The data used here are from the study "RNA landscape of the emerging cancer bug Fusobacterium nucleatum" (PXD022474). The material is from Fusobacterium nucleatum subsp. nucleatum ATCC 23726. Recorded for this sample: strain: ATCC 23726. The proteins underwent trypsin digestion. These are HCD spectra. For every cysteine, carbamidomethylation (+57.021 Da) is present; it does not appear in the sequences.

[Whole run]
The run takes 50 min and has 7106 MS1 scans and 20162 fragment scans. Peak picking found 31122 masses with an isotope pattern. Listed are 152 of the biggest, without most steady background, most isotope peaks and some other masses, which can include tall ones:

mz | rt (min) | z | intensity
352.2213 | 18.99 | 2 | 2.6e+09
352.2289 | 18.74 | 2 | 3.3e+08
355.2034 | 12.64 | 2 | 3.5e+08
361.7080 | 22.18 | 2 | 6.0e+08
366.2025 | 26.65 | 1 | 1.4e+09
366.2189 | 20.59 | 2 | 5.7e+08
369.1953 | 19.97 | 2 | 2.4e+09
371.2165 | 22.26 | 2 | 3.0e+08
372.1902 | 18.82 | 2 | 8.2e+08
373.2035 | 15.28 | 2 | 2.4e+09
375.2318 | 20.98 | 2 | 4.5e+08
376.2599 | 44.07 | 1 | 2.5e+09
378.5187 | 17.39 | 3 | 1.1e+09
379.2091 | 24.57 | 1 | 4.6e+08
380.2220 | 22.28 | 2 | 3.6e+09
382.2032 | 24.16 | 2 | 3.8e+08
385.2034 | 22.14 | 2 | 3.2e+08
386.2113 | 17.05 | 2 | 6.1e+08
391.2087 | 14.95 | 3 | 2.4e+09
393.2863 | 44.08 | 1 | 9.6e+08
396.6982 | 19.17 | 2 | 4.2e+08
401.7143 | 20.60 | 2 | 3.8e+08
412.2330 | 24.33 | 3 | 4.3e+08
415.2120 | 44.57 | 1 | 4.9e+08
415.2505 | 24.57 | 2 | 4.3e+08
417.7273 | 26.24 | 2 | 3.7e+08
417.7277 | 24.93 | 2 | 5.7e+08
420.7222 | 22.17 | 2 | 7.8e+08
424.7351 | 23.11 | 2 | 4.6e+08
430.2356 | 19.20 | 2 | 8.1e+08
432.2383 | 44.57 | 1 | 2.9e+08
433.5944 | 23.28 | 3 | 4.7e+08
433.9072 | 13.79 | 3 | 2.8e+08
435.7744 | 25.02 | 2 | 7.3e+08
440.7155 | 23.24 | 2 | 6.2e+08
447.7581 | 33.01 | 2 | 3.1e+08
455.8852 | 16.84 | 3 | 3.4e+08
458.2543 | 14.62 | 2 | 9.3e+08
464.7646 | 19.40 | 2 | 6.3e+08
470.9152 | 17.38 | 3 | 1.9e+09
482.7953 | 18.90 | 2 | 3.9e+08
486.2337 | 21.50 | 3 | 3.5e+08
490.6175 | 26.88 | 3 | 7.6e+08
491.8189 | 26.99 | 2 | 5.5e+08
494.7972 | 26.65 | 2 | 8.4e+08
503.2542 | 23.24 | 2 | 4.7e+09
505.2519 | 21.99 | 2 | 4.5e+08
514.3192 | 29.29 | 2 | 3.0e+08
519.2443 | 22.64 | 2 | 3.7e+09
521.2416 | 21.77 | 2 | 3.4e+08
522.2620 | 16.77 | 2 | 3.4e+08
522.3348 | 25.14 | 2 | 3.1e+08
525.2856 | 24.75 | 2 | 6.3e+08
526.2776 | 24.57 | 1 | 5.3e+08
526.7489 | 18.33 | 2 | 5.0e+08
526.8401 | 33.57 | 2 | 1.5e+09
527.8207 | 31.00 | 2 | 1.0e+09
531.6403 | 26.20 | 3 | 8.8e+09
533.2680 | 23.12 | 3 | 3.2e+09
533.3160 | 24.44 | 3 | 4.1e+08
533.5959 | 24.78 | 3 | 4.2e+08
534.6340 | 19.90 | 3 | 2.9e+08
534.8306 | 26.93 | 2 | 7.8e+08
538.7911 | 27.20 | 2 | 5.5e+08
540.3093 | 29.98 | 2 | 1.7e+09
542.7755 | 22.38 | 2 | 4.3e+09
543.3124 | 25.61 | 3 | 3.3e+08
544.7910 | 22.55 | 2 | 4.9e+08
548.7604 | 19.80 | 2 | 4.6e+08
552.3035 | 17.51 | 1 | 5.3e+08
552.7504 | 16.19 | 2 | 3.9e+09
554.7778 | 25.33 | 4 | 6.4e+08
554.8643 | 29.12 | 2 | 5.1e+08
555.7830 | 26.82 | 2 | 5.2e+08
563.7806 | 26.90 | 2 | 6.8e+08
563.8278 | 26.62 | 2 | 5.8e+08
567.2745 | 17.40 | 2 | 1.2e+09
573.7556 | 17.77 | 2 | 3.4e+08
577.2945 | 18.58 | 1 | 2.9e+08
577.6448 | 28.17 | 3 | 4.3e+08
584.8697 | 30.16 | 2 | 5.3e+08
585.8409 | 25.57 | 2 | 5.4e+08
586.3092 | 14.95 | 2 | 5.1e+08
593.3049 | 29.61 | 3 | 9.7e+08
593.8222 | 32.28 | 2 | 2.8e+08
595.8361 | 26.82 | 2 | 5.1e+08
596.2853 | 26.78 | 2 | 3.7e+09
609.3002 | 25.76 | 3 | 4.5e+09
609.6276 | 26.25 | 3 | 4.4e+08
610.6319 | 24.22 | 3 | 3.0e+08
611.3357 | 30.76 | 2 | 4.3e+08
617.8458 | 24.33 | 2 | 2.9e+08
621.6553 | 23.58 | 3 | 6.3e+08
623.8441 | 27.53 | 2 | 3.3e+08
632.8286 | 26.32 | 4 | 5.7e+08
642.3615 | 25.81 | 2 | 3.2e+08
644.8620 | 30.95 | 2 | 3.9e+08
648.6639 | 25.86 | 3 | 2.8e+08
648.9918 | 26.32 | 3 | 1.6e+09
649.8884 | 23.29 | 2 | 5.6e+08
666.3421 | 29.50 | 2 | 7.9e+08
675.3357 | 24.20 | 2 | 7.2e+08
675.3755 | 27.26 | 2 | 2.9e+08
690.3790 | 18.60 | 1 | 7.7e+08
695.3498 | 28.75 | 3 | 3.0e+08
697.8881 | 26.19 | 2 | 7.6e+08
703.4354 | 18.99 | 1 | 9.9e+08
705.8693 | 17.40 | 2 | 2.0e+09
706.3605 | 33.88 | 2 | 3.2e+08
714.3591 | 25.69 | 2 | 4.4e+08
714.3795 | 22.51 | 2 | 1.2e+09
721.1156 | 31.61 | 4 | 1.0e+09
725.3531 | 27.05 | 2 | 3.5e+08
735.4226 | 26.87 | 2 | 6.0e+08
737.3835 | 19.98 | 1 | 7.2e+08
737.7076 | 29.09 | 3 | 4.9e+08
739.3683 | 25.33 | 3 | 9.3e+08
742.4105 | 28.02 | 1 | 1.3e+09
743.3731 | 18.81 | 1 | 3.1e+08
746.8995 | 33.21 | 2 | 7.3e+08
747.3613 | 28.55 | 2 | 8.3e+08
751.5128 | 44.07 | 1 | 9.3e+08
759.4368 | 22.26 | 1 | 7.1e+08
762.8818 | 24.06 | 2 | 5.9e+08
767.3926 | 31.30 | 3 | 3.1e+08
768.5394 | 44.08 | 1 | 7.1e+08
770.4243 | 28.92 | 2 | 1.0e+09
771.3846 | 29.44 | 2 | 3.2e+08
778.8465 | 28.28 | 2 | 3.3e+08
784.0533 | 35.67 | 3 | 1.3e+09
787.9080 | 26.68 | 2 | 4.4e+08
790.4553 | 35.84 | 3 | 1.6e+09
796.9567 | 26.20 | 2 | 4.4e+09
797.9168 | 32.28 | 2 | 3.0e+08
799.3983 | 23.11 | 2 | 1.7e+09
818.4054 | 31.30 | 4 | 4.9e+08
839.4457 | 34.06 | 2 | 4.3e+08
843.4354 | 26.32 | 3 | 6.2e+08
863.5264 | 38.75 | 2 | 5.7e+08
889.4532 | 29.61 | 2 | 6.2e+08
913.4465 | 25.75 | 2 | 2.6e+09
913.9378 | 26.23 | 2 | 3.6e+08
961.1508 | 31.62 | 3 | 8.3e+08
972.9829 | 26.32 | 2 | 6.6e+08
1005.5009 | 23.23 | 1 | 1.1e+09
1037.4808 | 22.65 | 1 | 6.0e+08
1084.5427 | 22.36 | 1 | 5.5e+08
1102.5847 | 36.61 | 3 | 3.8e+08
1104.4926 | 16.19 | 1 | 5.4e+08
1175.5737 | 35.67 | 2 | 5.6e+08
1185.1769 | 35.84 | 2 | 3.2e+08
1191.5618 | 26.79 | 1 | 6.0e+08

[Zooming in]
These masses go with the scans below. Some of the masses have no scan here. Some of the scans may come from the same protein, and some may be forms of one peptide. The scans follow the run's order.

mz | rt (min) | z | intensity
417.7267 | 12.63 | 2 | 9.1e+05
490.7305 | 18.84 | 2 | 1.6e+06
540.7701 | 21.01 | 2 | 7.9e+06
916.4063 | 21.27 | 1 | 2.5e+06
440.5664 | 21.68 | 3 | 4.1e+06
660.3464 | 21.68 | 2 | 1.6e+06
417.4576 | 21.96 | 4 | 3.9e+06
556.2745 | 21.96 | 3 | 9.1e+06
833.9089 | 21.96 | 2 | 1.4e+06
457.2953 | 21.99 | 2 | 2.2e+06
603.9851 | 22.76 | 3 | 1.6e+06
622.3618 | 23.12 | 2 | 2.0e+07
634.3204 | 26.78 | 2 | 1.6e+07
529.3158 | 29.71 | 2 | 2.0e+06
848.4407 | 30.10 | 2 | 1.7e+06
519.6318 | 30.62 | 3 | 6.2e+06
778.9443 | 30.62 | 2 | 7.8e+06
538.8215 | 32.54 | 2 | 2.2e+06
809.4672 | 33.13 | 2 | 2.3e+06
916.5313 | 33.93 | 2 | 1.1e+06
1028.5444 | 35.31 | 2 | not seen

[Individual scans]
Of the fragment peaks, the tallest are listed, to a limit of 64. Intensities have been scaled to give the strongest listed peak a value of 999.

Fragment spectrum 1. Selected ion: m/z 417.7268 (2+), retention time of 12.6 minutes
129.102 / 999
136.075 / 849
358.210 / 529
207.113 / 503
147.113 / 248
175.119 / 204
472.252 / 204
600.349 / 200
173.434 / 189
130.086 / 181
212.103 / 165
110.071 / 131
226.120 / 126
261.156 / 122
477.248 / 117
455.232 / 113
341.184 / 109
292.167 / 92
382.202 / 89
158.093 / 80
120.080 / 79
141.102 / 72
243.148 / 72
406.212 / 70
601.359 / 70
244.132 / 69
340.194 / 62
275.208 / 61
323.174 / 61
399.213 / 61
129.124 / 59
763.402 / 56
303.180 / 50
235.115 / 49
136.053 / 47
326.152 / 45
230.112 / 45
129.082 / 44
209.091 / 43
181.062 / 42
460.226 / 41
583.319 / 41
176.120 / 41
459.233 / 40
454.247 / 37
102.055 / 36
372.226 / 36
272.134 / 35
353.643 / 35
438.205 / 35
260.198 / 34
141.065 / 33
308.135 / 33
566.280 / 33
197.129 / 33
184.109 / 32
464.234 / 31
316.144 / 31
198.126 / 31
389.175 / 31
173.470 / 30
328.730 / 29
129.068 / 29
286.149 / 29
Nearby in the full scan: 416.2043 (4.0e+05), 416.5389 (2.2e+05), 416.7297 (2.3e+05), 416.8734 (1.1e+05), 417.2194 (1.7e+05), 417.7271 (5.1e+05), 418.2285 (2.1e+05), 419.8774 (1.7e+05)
Peptide: AYKNPNK [very high]
Protein: CinA-like protein (FN1929, Q8RHR9)
Peak identities:
129.102 y1-H2O
130.086 y1-NH3
136.075 imm. Y
147.113 y1
184.109 int NP-CO
207.113 a2
212.103 int NP
243.148 y2-H2O
244.132 y2-NH3
261.156 y2
292.167 y5-NH3^2
341.184 y3-NH3
358.210 y3
382.202 y6^2
406.212 int YKN
455.232 y4-NH3
459.233 b4-H2O
460.226 b4-NH3
472.252 y4
477.248 b4
583.319 y5-NH3
600.349 y5
763.402 y6

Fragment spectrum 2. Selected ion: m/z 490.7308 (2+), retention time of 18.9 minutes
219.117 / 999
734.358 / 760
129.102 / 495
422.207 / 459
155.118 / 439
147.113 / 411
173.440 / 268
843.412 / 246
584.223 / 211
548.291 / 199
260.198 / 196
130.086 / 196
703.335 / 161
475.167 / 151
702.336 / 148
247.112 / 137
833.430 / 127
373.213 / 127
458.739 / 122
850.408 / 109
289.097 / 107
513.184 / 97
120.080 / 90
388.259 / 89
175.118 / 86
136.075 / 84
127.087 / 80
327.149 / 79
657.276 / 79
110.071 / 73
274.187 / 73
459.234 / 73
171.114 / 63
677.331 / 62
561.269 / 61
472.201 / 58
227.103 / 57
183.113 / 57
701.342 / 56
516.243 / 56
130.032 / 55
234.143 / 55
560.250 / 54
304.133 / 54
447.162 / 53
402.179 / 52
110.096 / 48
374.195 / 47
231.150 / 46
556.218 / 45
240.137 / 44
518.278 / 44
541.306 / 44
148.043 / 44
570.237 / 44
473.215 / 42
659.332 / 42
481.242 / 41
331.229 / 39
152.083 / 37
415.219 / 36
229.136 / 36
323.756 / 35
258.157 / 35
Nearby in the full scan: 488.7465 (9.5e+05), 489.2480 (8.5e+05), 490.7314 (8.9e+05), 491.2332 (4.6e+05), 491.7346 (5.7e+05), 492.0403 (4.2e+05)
Peptide: M[Oxidation]VGECGAIK [very high]
Protein: Cobalt-precorrin-5B C(1)-methyltransferase (cbiD, Q8REW8)
Peak identities:
129.102 y1-H2O
130.086 y1-NH3
147.113 y1
183.113 b2-CH4SO
219.117 a2
240.137 b3-CH4SO
247.112 b2
260.198 y2
289.097 int CGA
304.133 b3
331.229 y3
388.259 y4
402.179 int CGAI
548.291 y5
677.331 y6
734.358 y7
833.430 y8

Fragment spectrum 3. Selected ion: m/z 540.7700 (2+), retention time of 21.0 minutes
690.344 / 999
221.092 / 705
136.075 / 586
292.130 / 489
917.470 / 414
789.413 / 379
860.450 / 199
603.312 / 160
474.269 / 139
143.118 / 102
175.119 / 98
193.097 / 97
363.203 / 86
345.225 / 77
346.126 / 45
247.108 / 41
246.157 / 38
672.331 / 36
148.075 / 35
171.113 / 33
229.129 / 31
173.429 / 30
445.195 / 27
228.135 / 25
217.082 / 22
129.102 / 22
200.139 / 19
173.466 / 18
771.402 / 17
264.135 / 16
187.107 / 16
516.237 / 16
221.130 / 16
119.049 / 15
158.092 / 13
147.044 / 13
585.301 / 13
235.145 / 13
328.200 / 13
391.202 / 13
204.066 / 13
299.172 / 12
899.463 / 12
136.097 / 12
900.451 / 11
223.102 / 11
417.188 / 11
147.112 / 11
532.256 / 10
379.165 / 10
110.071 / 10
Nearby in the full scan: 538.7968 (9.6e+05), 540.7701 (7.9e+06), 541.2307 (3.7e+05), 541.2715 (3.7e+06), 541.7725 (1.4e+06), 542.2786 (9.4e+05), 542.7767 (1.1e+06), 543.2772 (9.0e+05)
Peptide: YGAVSEEVAR [very high]
Protein: CinA-like protein (FN1929, Q8RHR9)
Peak identities:
136.075 imm. Y
143.118 int AV-CO
158.092 y1-NH3
171.113 int AV
175.119 y1
187.107 int VS
193.097 a2
217.082 int SE
221.092 b2
228.135 int GAV
229.129 y2-NH3
246.157 y2
264.135 a3
292.130 b3
328.200 y3-NH3
345.225 y3
346.126 int SEE
363.203 a4
391.202 b4
445.195 int VSEE
474.269 y4
532.256 precursor-NH3^2
585.301 y5-H2O
603.312 y5
672.331 y6-H2O
690.344 y6
771.402 y7-H2O
789.413 y7
860.450 y8
899.463 y9-H2O
900.451 y9-NH3
917.470 y9

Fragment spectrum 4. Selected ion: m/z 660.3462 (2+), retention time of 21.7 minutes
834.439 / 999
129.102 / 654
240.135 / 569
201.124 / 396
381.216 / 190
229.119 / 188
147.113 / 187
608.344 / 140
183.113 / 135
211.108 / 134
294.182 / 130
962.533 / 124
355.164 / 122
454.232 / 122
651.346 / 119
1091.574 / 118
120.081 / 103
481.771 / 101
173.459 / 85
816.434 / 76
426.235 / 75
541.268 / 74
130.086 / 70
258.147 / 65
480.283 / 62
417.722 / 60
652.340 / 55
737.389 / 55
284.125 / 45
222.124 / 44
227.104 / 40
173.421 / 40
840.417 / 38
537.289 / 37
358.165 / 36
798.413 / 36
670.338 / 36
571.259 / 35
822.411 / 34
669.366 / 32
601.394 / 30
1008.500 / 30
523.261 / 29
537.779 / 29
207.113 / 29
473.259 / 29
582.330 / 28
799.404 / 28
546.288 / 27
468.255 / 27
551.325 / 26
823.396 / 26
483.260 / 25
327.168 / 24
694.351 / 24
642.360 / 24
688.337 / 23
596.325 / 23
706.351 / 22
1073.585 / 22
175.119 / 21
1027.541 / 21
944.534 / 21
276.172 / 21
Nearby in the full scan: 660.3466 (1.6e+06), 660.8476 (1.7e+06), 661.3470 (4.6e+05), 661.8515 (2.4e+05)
Peptide: EVEKPEGAVSFK [very high]
Protein: CinA-like protein (FN1929, Q8RHR9)
Peak identities:
120.081 imm. F
129.102 y1-H2O
130.086 y1-NH3
147.113 y1
201.124 a2
211.108 b2-H2O
227.104 int PE
229.119 b2
240.135 int EK-H2O
258.147 int EK
276.172 y2-H2O
284.125 int PEG
294.182 y2
355.164 int PEGA
358.165 b3
381.216 y3
417.722 y8^2
454.232 int PEGAV
473.259 y9-NH3^2
480.283 y4
481.771 y9^2
537.289 y10-H2O^2
537.779 y10-NH3^2
541.268 int PEGAVS
546.288 y10^2
551.325 y5
608.344 y6
651.346 precursor-H2O^2
694.351 b6-H2O
737.389 y7
816.434 y8-H2O
822.411 b8-H2O
823.396 b8-NH3
834.439 y8
840.417 b8
944.534 y9-H2O
962.533 y9
1008.500 b10-H2O
1091.574 y10

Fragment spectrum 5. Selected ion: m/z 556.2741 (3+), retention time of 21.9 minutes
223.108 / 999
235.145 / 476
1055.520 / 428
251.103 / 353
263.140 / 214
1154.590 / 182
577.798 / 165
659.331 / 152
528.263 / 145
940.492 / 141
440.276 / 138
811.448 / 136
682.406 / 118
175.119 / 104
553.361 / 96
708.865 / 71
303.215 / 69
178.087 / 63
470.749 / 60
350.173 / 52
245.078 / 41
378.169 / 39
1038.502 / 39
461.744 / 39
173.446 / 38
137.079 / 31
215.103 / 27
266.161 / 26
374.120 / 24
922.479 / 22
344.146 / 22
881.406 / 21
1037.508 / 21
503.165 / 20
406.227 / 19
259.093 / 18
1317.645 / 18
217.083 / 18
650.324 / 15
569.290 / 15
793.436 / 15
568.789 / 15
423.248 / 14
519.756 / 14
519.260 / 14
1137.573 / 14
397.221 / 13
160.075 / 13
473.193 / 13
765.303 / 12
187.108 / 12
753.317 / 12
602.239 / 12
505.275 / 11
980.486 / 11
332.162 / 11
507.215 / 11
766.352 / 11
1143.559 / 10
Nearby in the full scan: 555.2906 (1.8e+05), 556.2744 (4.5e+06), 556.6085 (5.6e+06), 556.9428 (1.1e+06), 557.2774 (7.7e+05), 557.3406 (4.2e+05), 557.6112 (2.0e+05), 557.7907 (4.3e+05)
Peptide: SYVYVDEEEIHKR [very high]
Protein: C4-dicarboxylate anaerobic carrier (HMPREF0397_1069, D5RCY4)
Peak identities:
175.119 y1
187.108 int VD-CO
215.103 int VD
217.083 int DE-CO
223.108 a2
235.145 int YV-CO
245.078 int DE
251.103 b2
259.093 int EE
263.140 int YV
266.161 int HK
303.215 y2
332.162 b3-H2O
344.146 int VDE
350.173 b3
374.120 int DEE
378.169 int YVD
397.221 y6-H2O^2
406.227 y6^2
423.248 y3-NH3
440.276 y3
461.744 y7-H2O^2
470.749 y7^2
473.193 int VDEE
503.165 int DEEE
507.215 int YVDE
519.260 y8-H2O^2
528.263 y8^2
553.361 y4
568.789 y9-H2O^2
569.290 y9-NH3^2
577.798 y9^2
650.324 y10-H2O^2
659.331 y10^2
682.406 y5
708.865 y11^2
793.436 y6-H2O
811.448 y6
922.479 y7-H2O
940.492 y7
1037.508 y8-H2O
1038.502 y8-NH3
1055.520 y8
1154.590 y9
1317.645 y10

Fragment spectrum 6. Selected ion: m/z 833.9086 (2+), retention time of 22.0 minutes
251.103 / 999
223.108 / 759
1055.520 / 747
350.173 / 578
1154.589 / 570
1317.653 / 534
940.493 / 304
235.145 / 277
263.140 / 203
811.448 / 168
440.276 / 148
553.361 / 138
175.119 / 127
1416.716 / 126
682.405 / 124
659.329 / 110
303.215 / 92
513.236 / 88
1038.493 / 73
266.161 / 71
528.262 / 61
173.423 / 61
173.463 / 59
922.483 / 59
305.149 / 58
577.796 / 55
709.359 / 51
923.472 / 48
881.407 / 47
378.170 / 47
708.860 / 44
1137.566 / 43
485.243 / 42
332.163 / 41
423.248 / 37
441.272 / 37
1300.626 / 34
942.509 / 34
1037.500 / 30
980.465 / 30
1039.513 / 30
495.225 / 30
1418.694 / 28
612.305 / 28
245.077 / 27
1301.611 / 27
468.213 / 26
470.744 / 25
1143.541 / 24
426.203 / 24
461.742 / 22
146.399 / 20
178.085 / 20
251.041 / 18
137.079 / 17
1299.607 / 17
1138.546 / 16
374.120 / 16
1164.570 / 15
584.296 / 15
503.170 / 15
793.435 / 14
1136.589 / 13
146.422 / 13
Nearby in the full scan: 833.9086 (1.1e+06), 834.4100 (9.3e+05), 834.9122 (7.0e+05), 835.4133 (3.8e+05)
The same neutral mass as scan 5, at another charge and at about the same time. Shared peaks include that scan's y7^2, y8, y8^2, y9, y9^2, y10, y10^2 and y11^2.
Peptide: SYVYVDEEEIHKR [very high]
Protein: C4-dicarboxylate anaerobic carrier (HMPREF0397_1069, D5RCY4)
Peak identities:
175.119 y1
223.108 a2
235.145 int YV-CO
245.077 int DE
251.103 b2
263.140 int YV
266.161 int HK
303.215 y2
332.163 b3-H2O
350.173 b3
374.120 int DEE
378.170 int YVD
423.248 y3-NH3
426.203 int YVY
440.276 y3
461.742 y7-H2O^2
470.744 y7^2
485.243 a4
495.225 b4-H2O
513.236 b4
528.262 y8^2
553.361 y4
577.796 y9^2
612.305 b5
659.329 y10^2
682.405 y5
708.860 y11^2
709.359 y11^2 13C
793.435 y6-H2O
811.448 y6
922.483 y7-H2O
923.472 y7-NH3
940.493 y7
1037.500 y8-H2O
1038.493 y8-NH3
1055.520 y8
1136.589 y9-H2O
1137.566 y9-NH3
1154.589 y9
1300.626 y10-NH3
1317.653 y10
1416.716 y11

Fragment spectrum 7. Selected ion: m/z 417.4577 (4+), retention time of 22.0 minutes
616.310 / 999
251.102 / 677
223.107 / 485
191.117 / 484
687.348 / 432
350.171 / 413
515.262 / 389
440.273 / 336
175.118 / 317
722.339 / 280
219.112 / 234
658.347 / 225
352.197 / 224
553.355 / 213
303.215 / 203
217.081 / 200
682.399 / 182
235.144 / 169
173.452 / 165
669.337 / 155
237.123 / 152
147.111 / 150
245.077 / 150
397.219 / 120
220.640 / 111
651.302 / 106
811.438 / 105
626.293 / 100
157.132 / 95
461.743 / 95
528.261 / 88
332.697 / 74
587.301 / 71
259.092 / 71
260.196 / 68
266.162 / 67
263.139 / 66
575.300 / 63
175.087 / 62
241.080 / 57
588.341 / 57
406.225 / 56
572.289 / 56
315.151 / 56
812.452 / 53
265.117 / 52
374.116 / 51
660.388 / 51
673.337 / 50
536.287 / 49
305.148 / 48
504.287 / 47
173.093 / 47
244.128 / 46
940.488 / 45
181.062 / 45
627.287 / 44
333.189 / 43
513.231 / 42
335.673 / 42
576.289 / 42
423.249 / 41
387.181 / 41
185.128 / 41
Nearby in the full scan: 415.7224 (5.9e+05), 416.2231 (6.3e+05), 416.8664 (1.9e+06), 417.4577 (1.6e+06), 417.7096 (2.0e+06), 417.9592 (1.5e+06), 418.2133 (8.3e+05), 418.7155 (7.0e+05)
The same neutral mass as scan 6, at another charge and at about the same time. The peaks in common include that scan's y1, y2, y3, y4, y5, y6, y7 and y8^2.
Peptide: SYVYVDEEEIHKR [very high]
Protein: C4-dicarboxylate anaerobic carrier (HMPREF0397_1069, D5RCY4)
Peak identities:
175.118 y1
185.128 y4^3
220.640 y3^2
223.107 a2
251.102 b2
303.215 y2
332.697 y5-H2O^2
333.189 y5-NH3^2
350.171 b3
374.116 int DEE
397.219 y6-H2O^2
406.225 y6^2
423.249 y3-NH3
440.273 y3
461.743 y7-H2O^2
513.231 b4
528.261 y8^2
553.355 y4
682.399 y5
811.438 y6
940.488 y7

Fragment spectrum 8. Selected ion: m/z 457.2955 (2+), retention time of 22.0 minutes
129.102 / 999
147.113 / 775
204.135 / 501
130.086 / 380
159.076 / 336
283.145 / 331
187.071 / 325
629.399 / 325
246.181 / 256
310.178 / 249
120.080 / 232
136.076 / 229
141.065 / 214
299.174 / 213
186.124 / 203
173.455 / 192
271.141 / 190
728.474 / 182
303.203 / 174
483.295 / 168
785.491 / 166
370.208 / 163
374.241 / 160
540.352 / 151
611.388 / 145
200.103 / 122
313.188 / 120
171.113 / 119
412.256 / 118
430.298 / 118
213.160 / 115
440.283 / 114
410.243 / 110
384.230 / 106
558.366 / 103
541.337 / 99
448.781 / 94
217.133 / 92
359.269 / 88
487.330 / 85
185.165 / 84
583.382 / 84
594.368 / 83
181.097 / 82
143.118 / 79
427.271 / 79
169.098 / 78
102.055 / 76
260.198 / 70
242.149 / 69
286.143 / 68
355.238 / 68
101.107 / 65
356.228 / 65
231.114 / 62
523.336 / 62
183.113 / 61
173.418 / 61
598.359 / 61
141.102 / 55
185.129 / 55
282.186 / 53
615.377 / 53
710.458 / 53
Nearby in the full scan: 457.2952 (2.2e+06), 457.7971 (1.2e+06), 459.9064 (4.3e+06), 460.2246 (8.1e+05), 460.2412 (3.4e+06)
Peptide: KGLQIAVGK [very high]
Protein: Cobalt-precorrin-5B C(1)-methyltransferase (cbiD, Q8REW8)
Peak identities:
101.107 a1
129.102 y1-H2O
130.086 y1-NH3
147.113 y1
169.098 b2-NH3
186.124 b2
204.135 y2
282.186 b3-NH3
299.174 int GLQ
303.203 y3
313.188 int QIA
356.228 y7-NH3^2
374.241 y4
410.243 b4-NH3
412.256 int GLQI
427.271 b4
448.781 precursor-NH3^2
487.330 y5
540.352 b5
594.368 b6-NH3
598.359 y6-NH3
611.388 b6
615.377 y6
710.458 b7
728.474 y7
785.491 y8

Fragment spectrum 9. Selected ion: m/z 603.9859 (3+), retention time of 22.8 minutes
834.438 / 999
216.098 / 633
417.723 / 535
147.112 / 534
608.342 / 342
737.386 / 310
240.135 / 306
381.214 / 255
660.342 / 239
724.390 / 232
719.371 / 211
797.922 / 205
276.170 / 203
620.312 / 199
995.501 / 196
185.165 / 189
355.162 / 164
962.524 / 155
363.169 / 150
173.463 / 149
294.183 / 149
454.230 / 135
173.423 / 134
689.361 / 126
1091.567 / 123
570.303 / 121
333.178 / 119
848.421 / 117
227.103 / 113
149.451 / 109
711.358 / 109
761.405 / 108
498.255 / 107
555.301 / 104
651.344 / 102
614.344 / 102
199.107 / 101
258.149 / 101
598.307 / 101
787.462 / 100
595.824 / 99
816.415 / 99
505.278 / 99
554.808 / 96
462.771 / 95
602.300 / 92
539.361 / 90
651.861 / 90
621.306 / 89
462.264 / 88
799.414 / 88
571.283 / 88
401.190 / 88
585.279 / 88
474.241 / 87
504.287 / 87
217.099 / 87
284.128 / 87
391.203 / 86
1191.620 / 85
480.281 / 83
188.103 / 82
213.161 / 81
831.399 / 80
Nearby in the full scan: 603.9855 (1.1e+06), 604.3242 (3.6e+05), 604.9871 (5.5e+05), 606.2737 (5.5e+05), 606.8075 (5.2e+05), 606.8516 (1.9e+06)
Against scan 4, the neutral mass is about 490.26 Da heavier. The peaks in common include scan 4's y3, y4, y6, y7, y8, y8^2, y9 and y10. Moved by the same mass: that scan's b2 to 719.371 (b6 here), b3 to 848.421 (b7 here).
Peptide: TNFKEVEKPEGAVSFK [very high]
Protein: CinA-like protein (FN1929, Q8RHR9)
Peak identities:
147.112 y1
188.103 a2
199.107 int PE-CO
216.098 b2
227.103 int PE
276.170 y2-H2O
294.183 y2
355.162 int PEGA
363.169 b3
381.214 y3
417.723 y8^2
454.230 int PEGAV
462.264 y4-H2O
474.241 b4-NH3
480.281 y4
570.303 y15^3
595.824 y11^2
598.307 precursor-NH3^3
602.300 b5-H2O
608.342 y6
620.312 b5
621.306 b11-H2O^2
651.344 y12-H2O^2
660.342 y12^2
719.371 b6
724.390 y13^2
737.386 y7
797.922 y14^2
816.415 y8-H2O
831.399 b7-NH3
834.438 y8
848.421 b7
962.524 y9
1091.567 y10

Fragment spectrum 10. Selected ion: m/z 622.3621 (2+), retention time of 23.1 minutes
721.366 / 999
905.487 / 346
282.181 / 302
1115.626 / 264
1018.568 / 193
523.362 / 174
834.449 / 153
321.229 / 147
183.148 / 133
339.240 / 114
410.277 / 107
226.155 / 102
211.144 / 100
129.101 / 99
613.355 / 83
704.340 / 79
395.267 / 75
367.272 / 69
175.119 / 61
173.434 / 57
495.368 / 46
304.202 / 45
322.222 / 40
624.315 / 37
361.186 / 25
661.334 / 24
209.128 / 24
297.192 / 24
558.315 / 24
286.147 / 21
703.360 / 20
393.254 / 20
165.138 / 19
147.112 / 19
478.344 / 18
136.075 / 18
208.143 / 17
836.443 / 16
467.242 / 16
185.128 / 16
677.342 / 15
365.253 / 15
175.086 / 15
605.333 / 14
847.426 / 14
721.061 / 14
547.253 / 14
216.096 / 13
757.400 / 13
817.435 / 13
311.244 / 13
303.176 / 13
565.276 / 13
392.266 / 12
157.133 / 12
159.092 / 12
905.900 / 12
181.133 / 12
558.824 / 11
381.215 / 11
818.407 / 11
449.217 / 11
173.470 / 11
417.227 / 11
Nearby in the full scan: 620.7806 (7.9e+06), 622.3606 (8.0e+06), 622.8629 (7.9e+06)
Peptide: KPIAIPGTYQR [very high]
Protein: C4-dicarboxylate anaerobic carrier (HMPREF0397_1069, D5RCY4)
Peak identities:
136.075 imm. Y
157.133 int IA-CO
175.119 y1
183.148 int PI-CO
185.128 int IA
208.143 b2-H2O
209.128 b2-NH3
211.144 int PI
226.155 b2
282.181 int PIA
303.176 y2
311.244 a3
321.229 b3-H2O
339.240 b3
361.186 y6^2
392.266 b4-H2O
393.254 b4-NH3
395.267 int PIAI
410.277 b4
449.217 y3-NH3
495.368 a5
523.362 b5
547.253 int PGTYQ
558.315 y10^2
613.355 precursor-H2O^2
624.315 y5
703.360 y6-H2O
704.340 y6-NH3
721.366 y6
834.449 y7
905.487 y8
1018.568 y9
1115.626 y10

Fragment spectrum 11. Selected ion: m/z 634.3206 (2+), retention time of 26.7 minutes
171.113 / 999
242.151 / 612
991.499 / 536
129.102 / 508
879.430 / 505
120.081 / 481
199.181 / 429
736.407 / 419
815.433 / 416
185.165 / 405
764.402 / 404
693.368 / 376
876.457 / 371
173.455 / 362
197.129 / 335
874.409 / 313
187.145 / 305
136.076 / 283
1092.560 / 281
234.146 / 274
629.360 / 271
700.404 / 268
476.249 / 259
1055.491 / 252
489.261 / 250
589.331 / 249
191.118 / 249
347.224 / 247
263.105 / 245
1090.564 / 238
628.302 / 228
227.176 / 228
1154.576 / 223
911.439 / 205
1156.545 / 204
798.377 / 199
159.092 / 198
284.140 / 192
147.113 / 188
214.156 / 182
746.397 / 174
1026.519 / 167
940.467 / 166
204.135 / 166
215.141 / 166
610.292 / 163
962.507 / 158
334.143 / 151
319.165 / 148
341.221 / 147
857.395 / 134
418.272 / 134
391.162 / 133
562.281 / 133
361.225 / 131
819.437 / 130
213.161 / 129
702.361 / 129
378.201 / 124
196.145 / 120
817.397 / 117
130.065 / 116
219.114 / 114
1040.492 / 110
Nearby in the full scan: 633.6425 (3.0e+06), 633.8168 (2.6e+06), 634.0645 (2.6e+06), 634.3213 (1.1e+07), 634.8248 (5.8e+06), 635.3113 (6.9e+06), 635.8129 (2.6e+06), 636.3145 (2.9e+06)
Peptide: IGAFDAGM[Oxidation]AALSK [very high]
Protein: C4-dicarboxylate anaerobic carrier (HMPREF0397_1069, D5RCY4)
Peak identities:
120.081 imm. F
129.102 y1-H2O
147.113 y1
171.113 b2
214.156 a3
234.146 y2
242.151 b3
334.143 int AFD
347.224 y3
391.162 int GAFD
418.272 y4
693.368 y7
700.404 y8-CH4SO
746.397 y8-H2O
764.402 y8
815.433 y9-CH4SO
879.430 y9
1090.564 y12-CH4SO

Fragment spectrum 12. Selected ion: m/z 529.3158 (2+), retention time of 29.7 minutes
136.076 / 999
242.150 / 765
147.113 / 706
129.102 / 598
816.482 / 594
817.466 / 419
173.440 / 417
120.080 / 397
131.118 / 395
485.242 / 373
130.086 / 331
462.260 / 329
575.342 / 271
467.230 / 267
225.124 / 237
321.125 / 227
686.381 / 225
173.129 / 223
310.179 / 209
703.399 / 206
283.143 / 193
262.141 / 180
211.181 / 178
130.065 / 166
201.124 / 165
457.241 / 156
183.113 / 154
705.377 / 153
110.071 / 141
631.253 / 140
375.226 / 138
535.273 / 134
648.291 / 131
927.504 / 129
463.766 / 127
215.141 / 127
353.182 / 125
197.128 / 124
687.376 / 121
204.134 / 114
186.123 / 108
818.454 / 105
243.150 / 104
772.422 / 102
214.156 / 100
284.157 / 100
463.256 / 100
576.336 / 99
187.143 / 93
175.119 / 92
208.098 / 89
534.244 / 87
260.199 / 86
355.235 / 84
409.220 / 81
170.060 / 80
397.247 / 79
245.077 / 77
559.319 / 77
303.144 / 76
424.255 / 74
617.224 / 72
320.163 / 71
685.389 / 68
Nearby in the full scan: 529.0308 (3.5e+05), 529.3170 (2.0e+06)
Peptide: LQIQLSLDK [very high]
Protein: C4-dicarboxylate anaerobic carrier (HMPREF0397_1069, D5RCY4)
Peak identities:
129.102 y1-H2O
130.086 y1-NH3
147.113 y1
214.156 a2
225.124 b2-NH3
242.150 b2
262.141 y2
355.235 b3
375.226 y3
462.260 y4
463.766 y8-H2O^2
575.342 y5
685.389 y6-H2O
686.381 y6-NH3
703.399 y6
816.482 y7
927.504 y8-NH3

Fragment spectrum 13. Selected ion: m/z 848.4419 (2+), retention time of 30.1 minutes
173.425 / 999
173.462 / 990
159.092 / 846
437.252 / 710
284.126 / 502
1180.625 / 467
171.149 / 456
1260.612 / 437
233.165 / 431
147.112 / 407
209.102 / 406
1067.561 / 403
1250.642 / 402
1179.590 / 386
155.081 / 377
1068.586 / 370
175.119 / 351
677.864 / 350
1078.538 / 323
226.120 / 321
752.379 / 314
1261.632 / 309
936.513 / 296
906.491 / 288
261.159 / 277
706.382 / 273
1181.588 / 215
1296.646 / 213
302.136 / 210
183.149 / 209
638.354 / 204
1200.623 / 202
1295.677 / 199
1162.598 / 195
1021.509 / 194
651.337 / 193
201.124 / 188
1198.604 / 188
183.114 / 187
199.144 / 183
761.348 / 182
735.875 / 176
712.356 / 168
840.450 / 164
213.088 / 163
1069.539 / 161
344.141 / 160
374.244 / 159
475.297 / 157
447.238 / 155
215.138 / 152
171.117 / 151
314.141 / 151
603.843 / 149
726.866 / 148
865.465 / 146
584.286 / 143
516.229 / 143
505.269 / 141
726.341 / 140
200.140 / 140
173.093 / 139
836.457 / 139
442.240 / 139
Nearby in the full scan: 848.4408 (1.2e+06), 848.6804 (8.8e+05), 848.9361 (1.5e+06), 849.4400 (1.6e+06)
Peptide: ATEVDITTLNYTNLK [very high]
Protein: Cobalt-precorrin-5B C(1)-methyltransferase (cbiD, Q8REW8)
Peak identities:
147.112 y1
155.081 b2-H2O
173.093 b2
284.126 b3-H2O
302.136 b3
374.244 y3
475.297 y4
516.229 b5
638.354 y5
712.356 b7-H2O
752.379 y6
865.465 y7
1067.561 y9
1295.677 y11

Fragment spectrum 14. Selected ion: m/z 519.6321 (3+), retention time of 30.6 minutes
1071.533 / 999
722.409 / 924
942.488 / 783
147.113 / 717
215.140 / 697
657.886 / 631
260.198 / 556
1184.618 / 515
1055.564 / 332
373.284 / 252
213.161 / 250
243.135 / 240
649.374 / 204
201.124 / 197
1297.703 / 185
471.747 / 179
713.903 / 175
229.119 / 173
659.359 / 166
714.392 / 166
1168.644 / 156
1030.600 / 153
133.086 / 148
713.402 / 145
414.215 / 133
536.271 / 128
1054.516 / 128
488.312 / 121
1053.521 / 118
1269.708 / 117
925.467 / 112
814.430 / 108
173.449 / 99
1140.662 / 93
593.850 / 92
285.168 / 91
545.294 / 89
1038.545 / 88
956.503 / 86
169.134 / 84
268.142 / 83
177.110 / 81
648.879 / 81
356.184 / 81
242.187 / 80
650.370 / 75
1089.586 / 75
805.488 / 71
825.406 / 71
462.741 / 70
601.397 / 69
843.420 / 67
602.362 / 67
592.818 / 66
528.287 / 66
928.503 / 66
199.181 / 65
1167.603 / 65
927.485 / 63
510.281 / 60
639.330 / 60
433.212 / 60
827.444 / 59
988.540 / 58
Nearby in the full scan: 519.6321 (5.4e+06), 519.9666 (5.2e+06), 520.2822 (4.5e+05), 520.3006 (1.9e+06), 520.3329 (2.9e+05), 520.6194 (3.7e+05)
Peptide: IEQRPQGFLDIIK [very high]
Protein: C4-dicarboxylate anaerobic carrier (HMPREF0397_1069, D5RCY4)
Peak identities:
147.113 y1
201.124 int LD-CO
215.140 a2
229.119 int LD
242.187 y2-H2O
243.135 b2
260.198 y2
285.168 int QR
373.284 y3
414.215 int EQR
433.212 int GFLD
488.312 y4
510.281 int QRPQ
592.818 b10^2
593.850 y10^2
601.397 y5
648.879 y11-H2O^2
649.374 y11-NH3^2
657.886 y11^2
713.402 y12-H2O^2
713.903 y12-H2O^2 13C
722.409 y12^2
805.488 y7
928.503 a8
956.503 b8
1030.600 y9
1184.618 b10
1269.708 a11
1297.703 b11

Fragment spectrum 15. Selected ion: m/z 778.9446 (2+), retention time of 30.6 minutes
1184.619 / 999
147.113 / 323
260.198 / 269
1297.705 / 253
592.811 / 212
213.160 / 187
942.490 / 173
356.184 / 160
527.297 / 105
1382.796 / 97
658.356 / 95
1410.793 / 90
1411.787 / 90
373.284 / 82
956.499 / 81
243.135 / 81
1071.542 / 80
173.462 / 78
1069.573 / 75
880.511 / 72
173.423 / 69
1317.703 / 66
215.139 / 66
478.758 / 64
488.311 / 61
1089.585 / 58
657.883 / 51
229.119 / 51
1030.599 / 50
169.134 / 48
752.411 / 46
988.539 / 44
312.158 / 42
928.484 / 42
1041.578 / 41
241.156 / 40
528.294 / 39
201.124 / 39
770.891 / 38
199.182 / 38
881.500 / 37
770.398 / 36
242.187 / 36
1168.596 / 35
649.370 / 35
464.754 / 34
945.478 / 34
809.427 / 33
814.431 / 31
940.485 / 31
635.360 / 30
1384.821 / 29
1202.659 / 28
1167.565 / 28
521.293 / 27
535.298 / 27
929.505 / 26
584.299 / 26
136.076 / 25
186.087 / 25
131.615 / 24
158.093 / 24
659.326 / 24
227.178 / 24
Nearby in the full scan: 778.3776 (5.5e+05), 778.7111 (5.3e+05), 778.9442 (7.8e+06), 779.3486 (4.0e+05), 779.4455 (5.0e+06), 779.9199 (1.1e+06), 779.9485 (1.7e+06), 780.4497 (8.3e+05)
The same neutral mass as scan 14, at another charge and at about the same time. The peaks in common include that scan's b10^2, b11, y1, y2, y3, y4, y9 and y11^2.
Peptide: IEQRPQGFLDIIK [very high]
Protein: C4-dicarboxylate anaerobic carrier (HMPREF0397_1069, D5RCY4)
Peak identities:
147.113 y1
158.093 int QG-CO
186.087 int QG
199.182 int II-CO
201.124 int LD-CO
215.139 a2
227.178 int II
229.119 int LD
242.187 y2-H2O
243.135 b2
260.198 y2
373.284 y3
478.758 b8^2
488.311 y4
527.297 b4
535.298 b9^2
584.299 b10-NH3^2
592.811 b10^2
649.370 y11-NH3^2
657.883 y11^2
752.411 b6
809.427 b7
956.499 b8
1030.599 y9
1069.573 b9
1184.619 b10
1297.705 b11
1382.796 a12
1410.793 b12
1411.787 b12 13C

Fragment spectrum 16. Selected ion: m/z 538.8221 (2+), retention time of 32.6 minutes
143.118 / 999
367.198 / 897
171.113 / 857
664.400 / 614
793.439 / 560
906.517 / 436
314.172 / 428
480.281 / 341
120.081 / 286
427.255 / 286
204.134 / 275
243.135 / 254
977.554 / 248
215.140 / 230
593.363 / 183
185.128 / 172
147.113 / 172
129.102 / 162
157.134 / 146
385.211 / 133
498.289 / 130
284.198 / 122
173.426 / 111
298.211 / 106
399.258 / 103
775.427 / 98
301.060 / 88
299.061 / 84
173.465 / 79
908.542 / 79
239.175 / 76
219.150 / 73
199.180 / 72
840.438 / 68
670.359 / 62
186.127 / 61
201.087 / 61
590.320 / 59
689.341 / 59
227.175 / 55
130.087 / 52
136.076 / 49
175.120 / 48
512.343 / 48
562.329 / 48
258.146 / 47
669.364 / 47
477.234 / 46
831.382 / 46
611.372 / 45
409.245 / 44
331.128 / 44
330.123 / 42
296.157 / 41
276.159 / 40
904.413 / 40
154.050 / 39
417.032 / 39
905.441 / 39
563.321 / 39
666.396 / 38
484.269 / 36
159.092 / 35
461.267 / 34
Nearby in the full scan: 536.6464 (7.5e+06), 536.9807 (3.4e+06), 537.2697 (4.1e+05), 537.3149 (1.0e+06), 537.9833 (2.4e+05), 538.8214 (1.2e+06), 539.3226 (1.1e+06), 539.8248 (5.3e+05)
Peptide: VALEALIYGK [very high]
Protein: Cobalt-precorrin-5B C(1)-methyltransferase (cbiD, Q8REW8)
Peak identities:
129.102 y1-H2O
130.087 y1-NH3
136.076 imm. Y
143.118 a2
147.113 y1
157.134 int AL-CO
171.113 b2
185.128 int AL
199.180 int LI-CO
201.087 int EA
204.134 y2
215.140 int LE-CO
227.175 int LI
243.135 int LE
284.198 b3
296.157 int ALE-H2O
298.211 int ALI
314.172 int ALE
367.198 y3
427.255 int LEAL
480.281 y4
484.269 b5
593.363 y5
664.400 y6
775.427 y7-H2O
793.439 y7
906.517 y8
977.554 y9

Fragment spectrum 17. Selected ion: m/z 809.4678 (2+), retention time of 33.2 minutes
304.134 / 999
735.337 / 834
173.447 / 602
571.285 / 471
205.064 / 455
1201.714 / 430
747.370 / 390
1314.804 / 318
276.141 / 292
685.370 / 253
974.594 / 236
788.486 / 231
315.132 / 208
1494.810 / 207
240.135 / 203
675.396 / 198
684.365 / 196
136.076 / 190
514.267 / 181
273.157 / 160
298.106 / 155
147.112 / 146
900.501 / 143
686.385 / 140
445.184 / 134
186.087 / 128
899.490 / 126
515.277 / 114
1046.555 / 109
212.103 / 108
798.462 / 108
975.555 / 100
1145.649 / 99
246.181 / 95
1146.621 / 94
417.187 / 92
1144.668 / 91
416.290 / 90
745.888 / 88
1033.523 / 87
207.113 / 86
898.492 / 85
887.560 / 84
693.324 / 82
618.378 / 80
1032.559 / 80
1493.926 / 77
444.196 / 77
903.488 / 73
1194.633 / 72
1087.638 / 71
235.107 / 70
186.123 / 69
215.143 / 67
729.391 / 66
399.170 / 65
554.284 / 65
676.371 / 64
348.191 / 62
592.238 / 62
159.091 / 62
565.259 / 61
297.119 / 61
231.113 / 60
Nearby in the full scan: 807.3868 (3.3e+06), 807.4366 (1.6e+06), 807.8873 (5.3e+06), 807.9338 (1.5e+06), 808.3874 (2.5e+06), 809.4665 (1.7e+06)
Peptide: M[Oxidation]GVIGGISVLGTTGIVK [very high]
Protein: Cobalt-precorrin-5B C(1)-methyltransferase (cbiD, Q8REW8)
Peak identities:
147.112 y1
205.064 b2
240.135 b3-CH4SO
246.181 y2
276.141 a3
304.134 b3
416.290 y4
618.378 y6
675.396 y7
788.486 y8
887.560 y9
974.594 y10
1201.714 y13
1314.804 y14

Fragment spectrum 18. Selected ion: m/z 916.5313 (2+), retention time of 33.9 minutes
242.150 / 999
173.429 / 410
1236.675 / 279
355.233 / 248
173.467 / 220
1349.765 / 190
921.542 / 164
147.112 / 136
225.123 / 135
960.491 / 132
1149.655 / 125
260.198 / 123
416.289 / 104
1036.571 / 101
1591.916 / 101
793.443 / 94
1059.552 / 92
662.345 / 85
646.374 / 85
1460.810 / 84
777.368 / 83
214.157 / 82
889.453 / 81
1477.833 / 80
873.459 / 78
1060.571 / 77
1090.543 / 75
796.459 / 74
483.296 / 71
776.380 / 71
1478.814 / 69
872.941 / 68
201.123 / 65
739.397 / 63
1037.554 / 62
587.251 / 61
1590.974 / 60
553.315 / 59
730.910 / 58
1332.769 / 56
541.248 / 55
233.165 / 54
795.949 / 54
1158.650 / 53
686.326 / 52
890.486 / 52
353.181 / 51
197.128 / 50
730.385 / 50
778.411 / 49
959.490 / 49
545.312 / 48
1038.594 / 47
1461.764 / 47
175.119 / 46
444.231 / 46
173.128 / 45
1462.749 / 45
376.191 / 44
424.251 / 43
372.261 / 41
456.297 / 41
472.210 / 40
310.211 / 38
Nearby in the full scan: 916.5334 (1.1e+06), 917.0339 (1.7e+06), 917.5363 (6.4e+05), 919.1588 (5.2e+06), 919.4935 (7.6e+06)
Relative to scan 12, this peptide measures about 774.43 Da heavier. Recurring here: scan 12's b2, b3 and y1. Shifted by that mass: scan 12's y2 to 1036.571 (y9 here), y3 to 1149.655 (y10 here), y4 to 1236.675 (y11 here), y5 to 1349.765 (y12 here), y6 to 1477.833 (y13 here).
Peptide: LQIQLSLDKFTEGVIK [very high]
Protein: C4-dicarboxylate anaerobic carrier (HMPREF0397_1069, D5RCY4)
Peak identities:
147.112 y1
173.128 int LS-CO
201.123 int LS
214.157 a2
225.123 b2-NH3
242.150 b2
260.198 y2
355.233 b3
416.289 y4
483.296 b4
646.374 y6
730.910 y13-NH3^2
778.411 b14-NH3^2
793.443 y7
795.949 y14^2
921.542 y8
1036.571 y9
1149.655 y10
1236.675 y11
1349.765 y12
1460.810 y13-NH3
1477.833 y13

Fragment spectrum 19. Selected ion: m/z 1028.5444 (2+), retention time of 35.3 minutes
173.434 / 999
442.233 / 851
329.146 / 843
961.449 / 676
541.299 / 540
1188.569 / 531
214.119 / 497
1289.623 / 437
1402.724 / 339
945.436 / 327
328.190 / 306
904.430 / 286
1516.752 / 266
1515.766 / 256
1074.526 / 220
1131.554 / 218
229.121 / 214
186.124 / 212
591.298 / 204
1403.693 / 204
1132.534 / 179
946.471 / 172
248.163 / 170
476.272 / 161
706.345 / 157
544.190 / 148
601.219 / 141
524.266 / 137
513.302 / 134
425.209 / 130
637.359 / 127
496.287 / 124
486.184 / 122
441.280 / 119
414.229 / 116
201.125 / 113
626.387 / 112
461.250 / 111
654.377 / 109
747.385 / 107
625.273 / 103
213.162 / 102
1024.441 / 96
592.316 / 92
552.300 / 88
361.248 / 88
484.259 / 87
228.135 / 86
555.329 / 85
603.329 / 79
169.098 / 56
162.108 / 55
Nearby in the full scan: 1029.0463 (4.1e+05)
Peptide: NVDLVILTGGLGPTDDDITK [very high]
Protein: CinA-like protein (FN1929, Q8RHR9)
Peak identities:
186.124 a2
213.162 int LV
214.119 b2
228.135 int GGL
248.163 y2
329.146 b3
361.248 y3
425.209 b4-NH3
442.233 b4
476.272 y4
513.302 a5
524.266 b5-NH3
541.299 b5
544.190 int PTDDD
591.298 y5
626.387 a6
637.359 b6-NH3
654.377 b6
904.430 y8
961.449 y9
1074.526 y10
1131.554 y11
1188.569 y12
1289.623 y13
1402.724 y14
1515.766 y15

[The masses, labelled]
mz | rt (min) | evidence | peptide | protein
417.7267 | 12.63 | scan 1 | AYKNPNK | FN1929
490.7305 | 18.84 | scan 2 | M[Oxidation]VGECGAIK | cbiD
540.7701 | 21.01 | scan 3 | YGAVSEEVAR | FN1929
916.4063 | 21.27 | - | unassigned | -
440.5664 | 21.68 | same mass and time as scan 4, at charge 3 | EVEKPEGAVSFK | FN1929
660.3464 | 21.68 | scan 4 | EVEKPEGAVSFK | FN1929
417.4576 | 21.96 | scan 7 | SYVYVDEEEIHKR | C4-dicarboxylate anaerobic carrier (D5RCY4)
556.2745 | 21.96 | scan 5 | SYVYVDEEEIHKR | C4-dicarboxylate anaerobic carrier (D5RCY4)
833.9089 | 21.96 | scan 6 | SYVYVDEEEIHKR | C4-dicarboxylate anaerobic carrier (D5RCY4)
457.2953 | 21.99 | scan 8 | KGLQIAVGK | cbiD
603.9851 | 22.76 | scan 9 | TNFKEVEKPEGAVSFK | FN1929
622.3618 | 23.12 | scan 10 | KPIAIPGTYQR | C4-dicarboxylate anaerobic carrier (D5RCY4)
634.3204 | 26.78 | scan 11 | IGAFDAGM[Oxidation]AALSK | C4-dicarboxylate anaerobic carrier (D5RCY4)
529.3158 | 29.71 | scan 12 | LQIQLSLDK | C4-dicarboxylate anaerobic carrier (D5RCY4)
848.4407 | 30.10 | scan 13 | ATEVDITTLNYTNLK | cbiD
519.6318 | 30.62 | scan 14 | IEQRPQGFLDIIK | C4-dicarboxylate anaerobic carrier (D5RCY4)
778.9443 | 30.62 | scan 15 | IEQRPQGFLDIIK | C4-dicarboxylate anaerobic carrier (D5RCY4)
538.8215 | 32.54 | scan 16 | VALEALIYGK | cbiD
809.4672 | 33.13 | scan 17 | M[Oxidation]GVIGGISVLGTTGIVK | cbiD
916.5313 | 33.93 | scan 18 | LQIQLSLDKFTEGVIK | C4-dicarboxylate anaerobic carrier (D5RCY4)
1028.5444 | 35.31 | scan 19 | NVDLVILTGGLGPTDDDITK | FN1929

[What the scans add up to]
- Scans 1, 3, 4, 9 and 19: 5 peptides of CinA-like protein (FN1929, Q8RHR9). These scans cover residues 59-78, 105-127 and 316-325 of its 402 residues.
- Scans 2, 8, 13, 16 and 17: 5 peptides of Cobalt-precorrin-5B C(1)-methyltransferase (cbiD, Q8REW8). These scans cover residues 22-31, 33-47, 116-124, 171-187 and 367-375 of its 375 residues.
- Scans 5, 6, 7, 10, 11, 12, 14, 15 and 18: 6 peptides of C4-dicarboxylate anaerobic carrier (HMPREF0397_1069, D5RCY4). These scans cover residues 71-110, 139-151 and 271-283 of its 505 residues.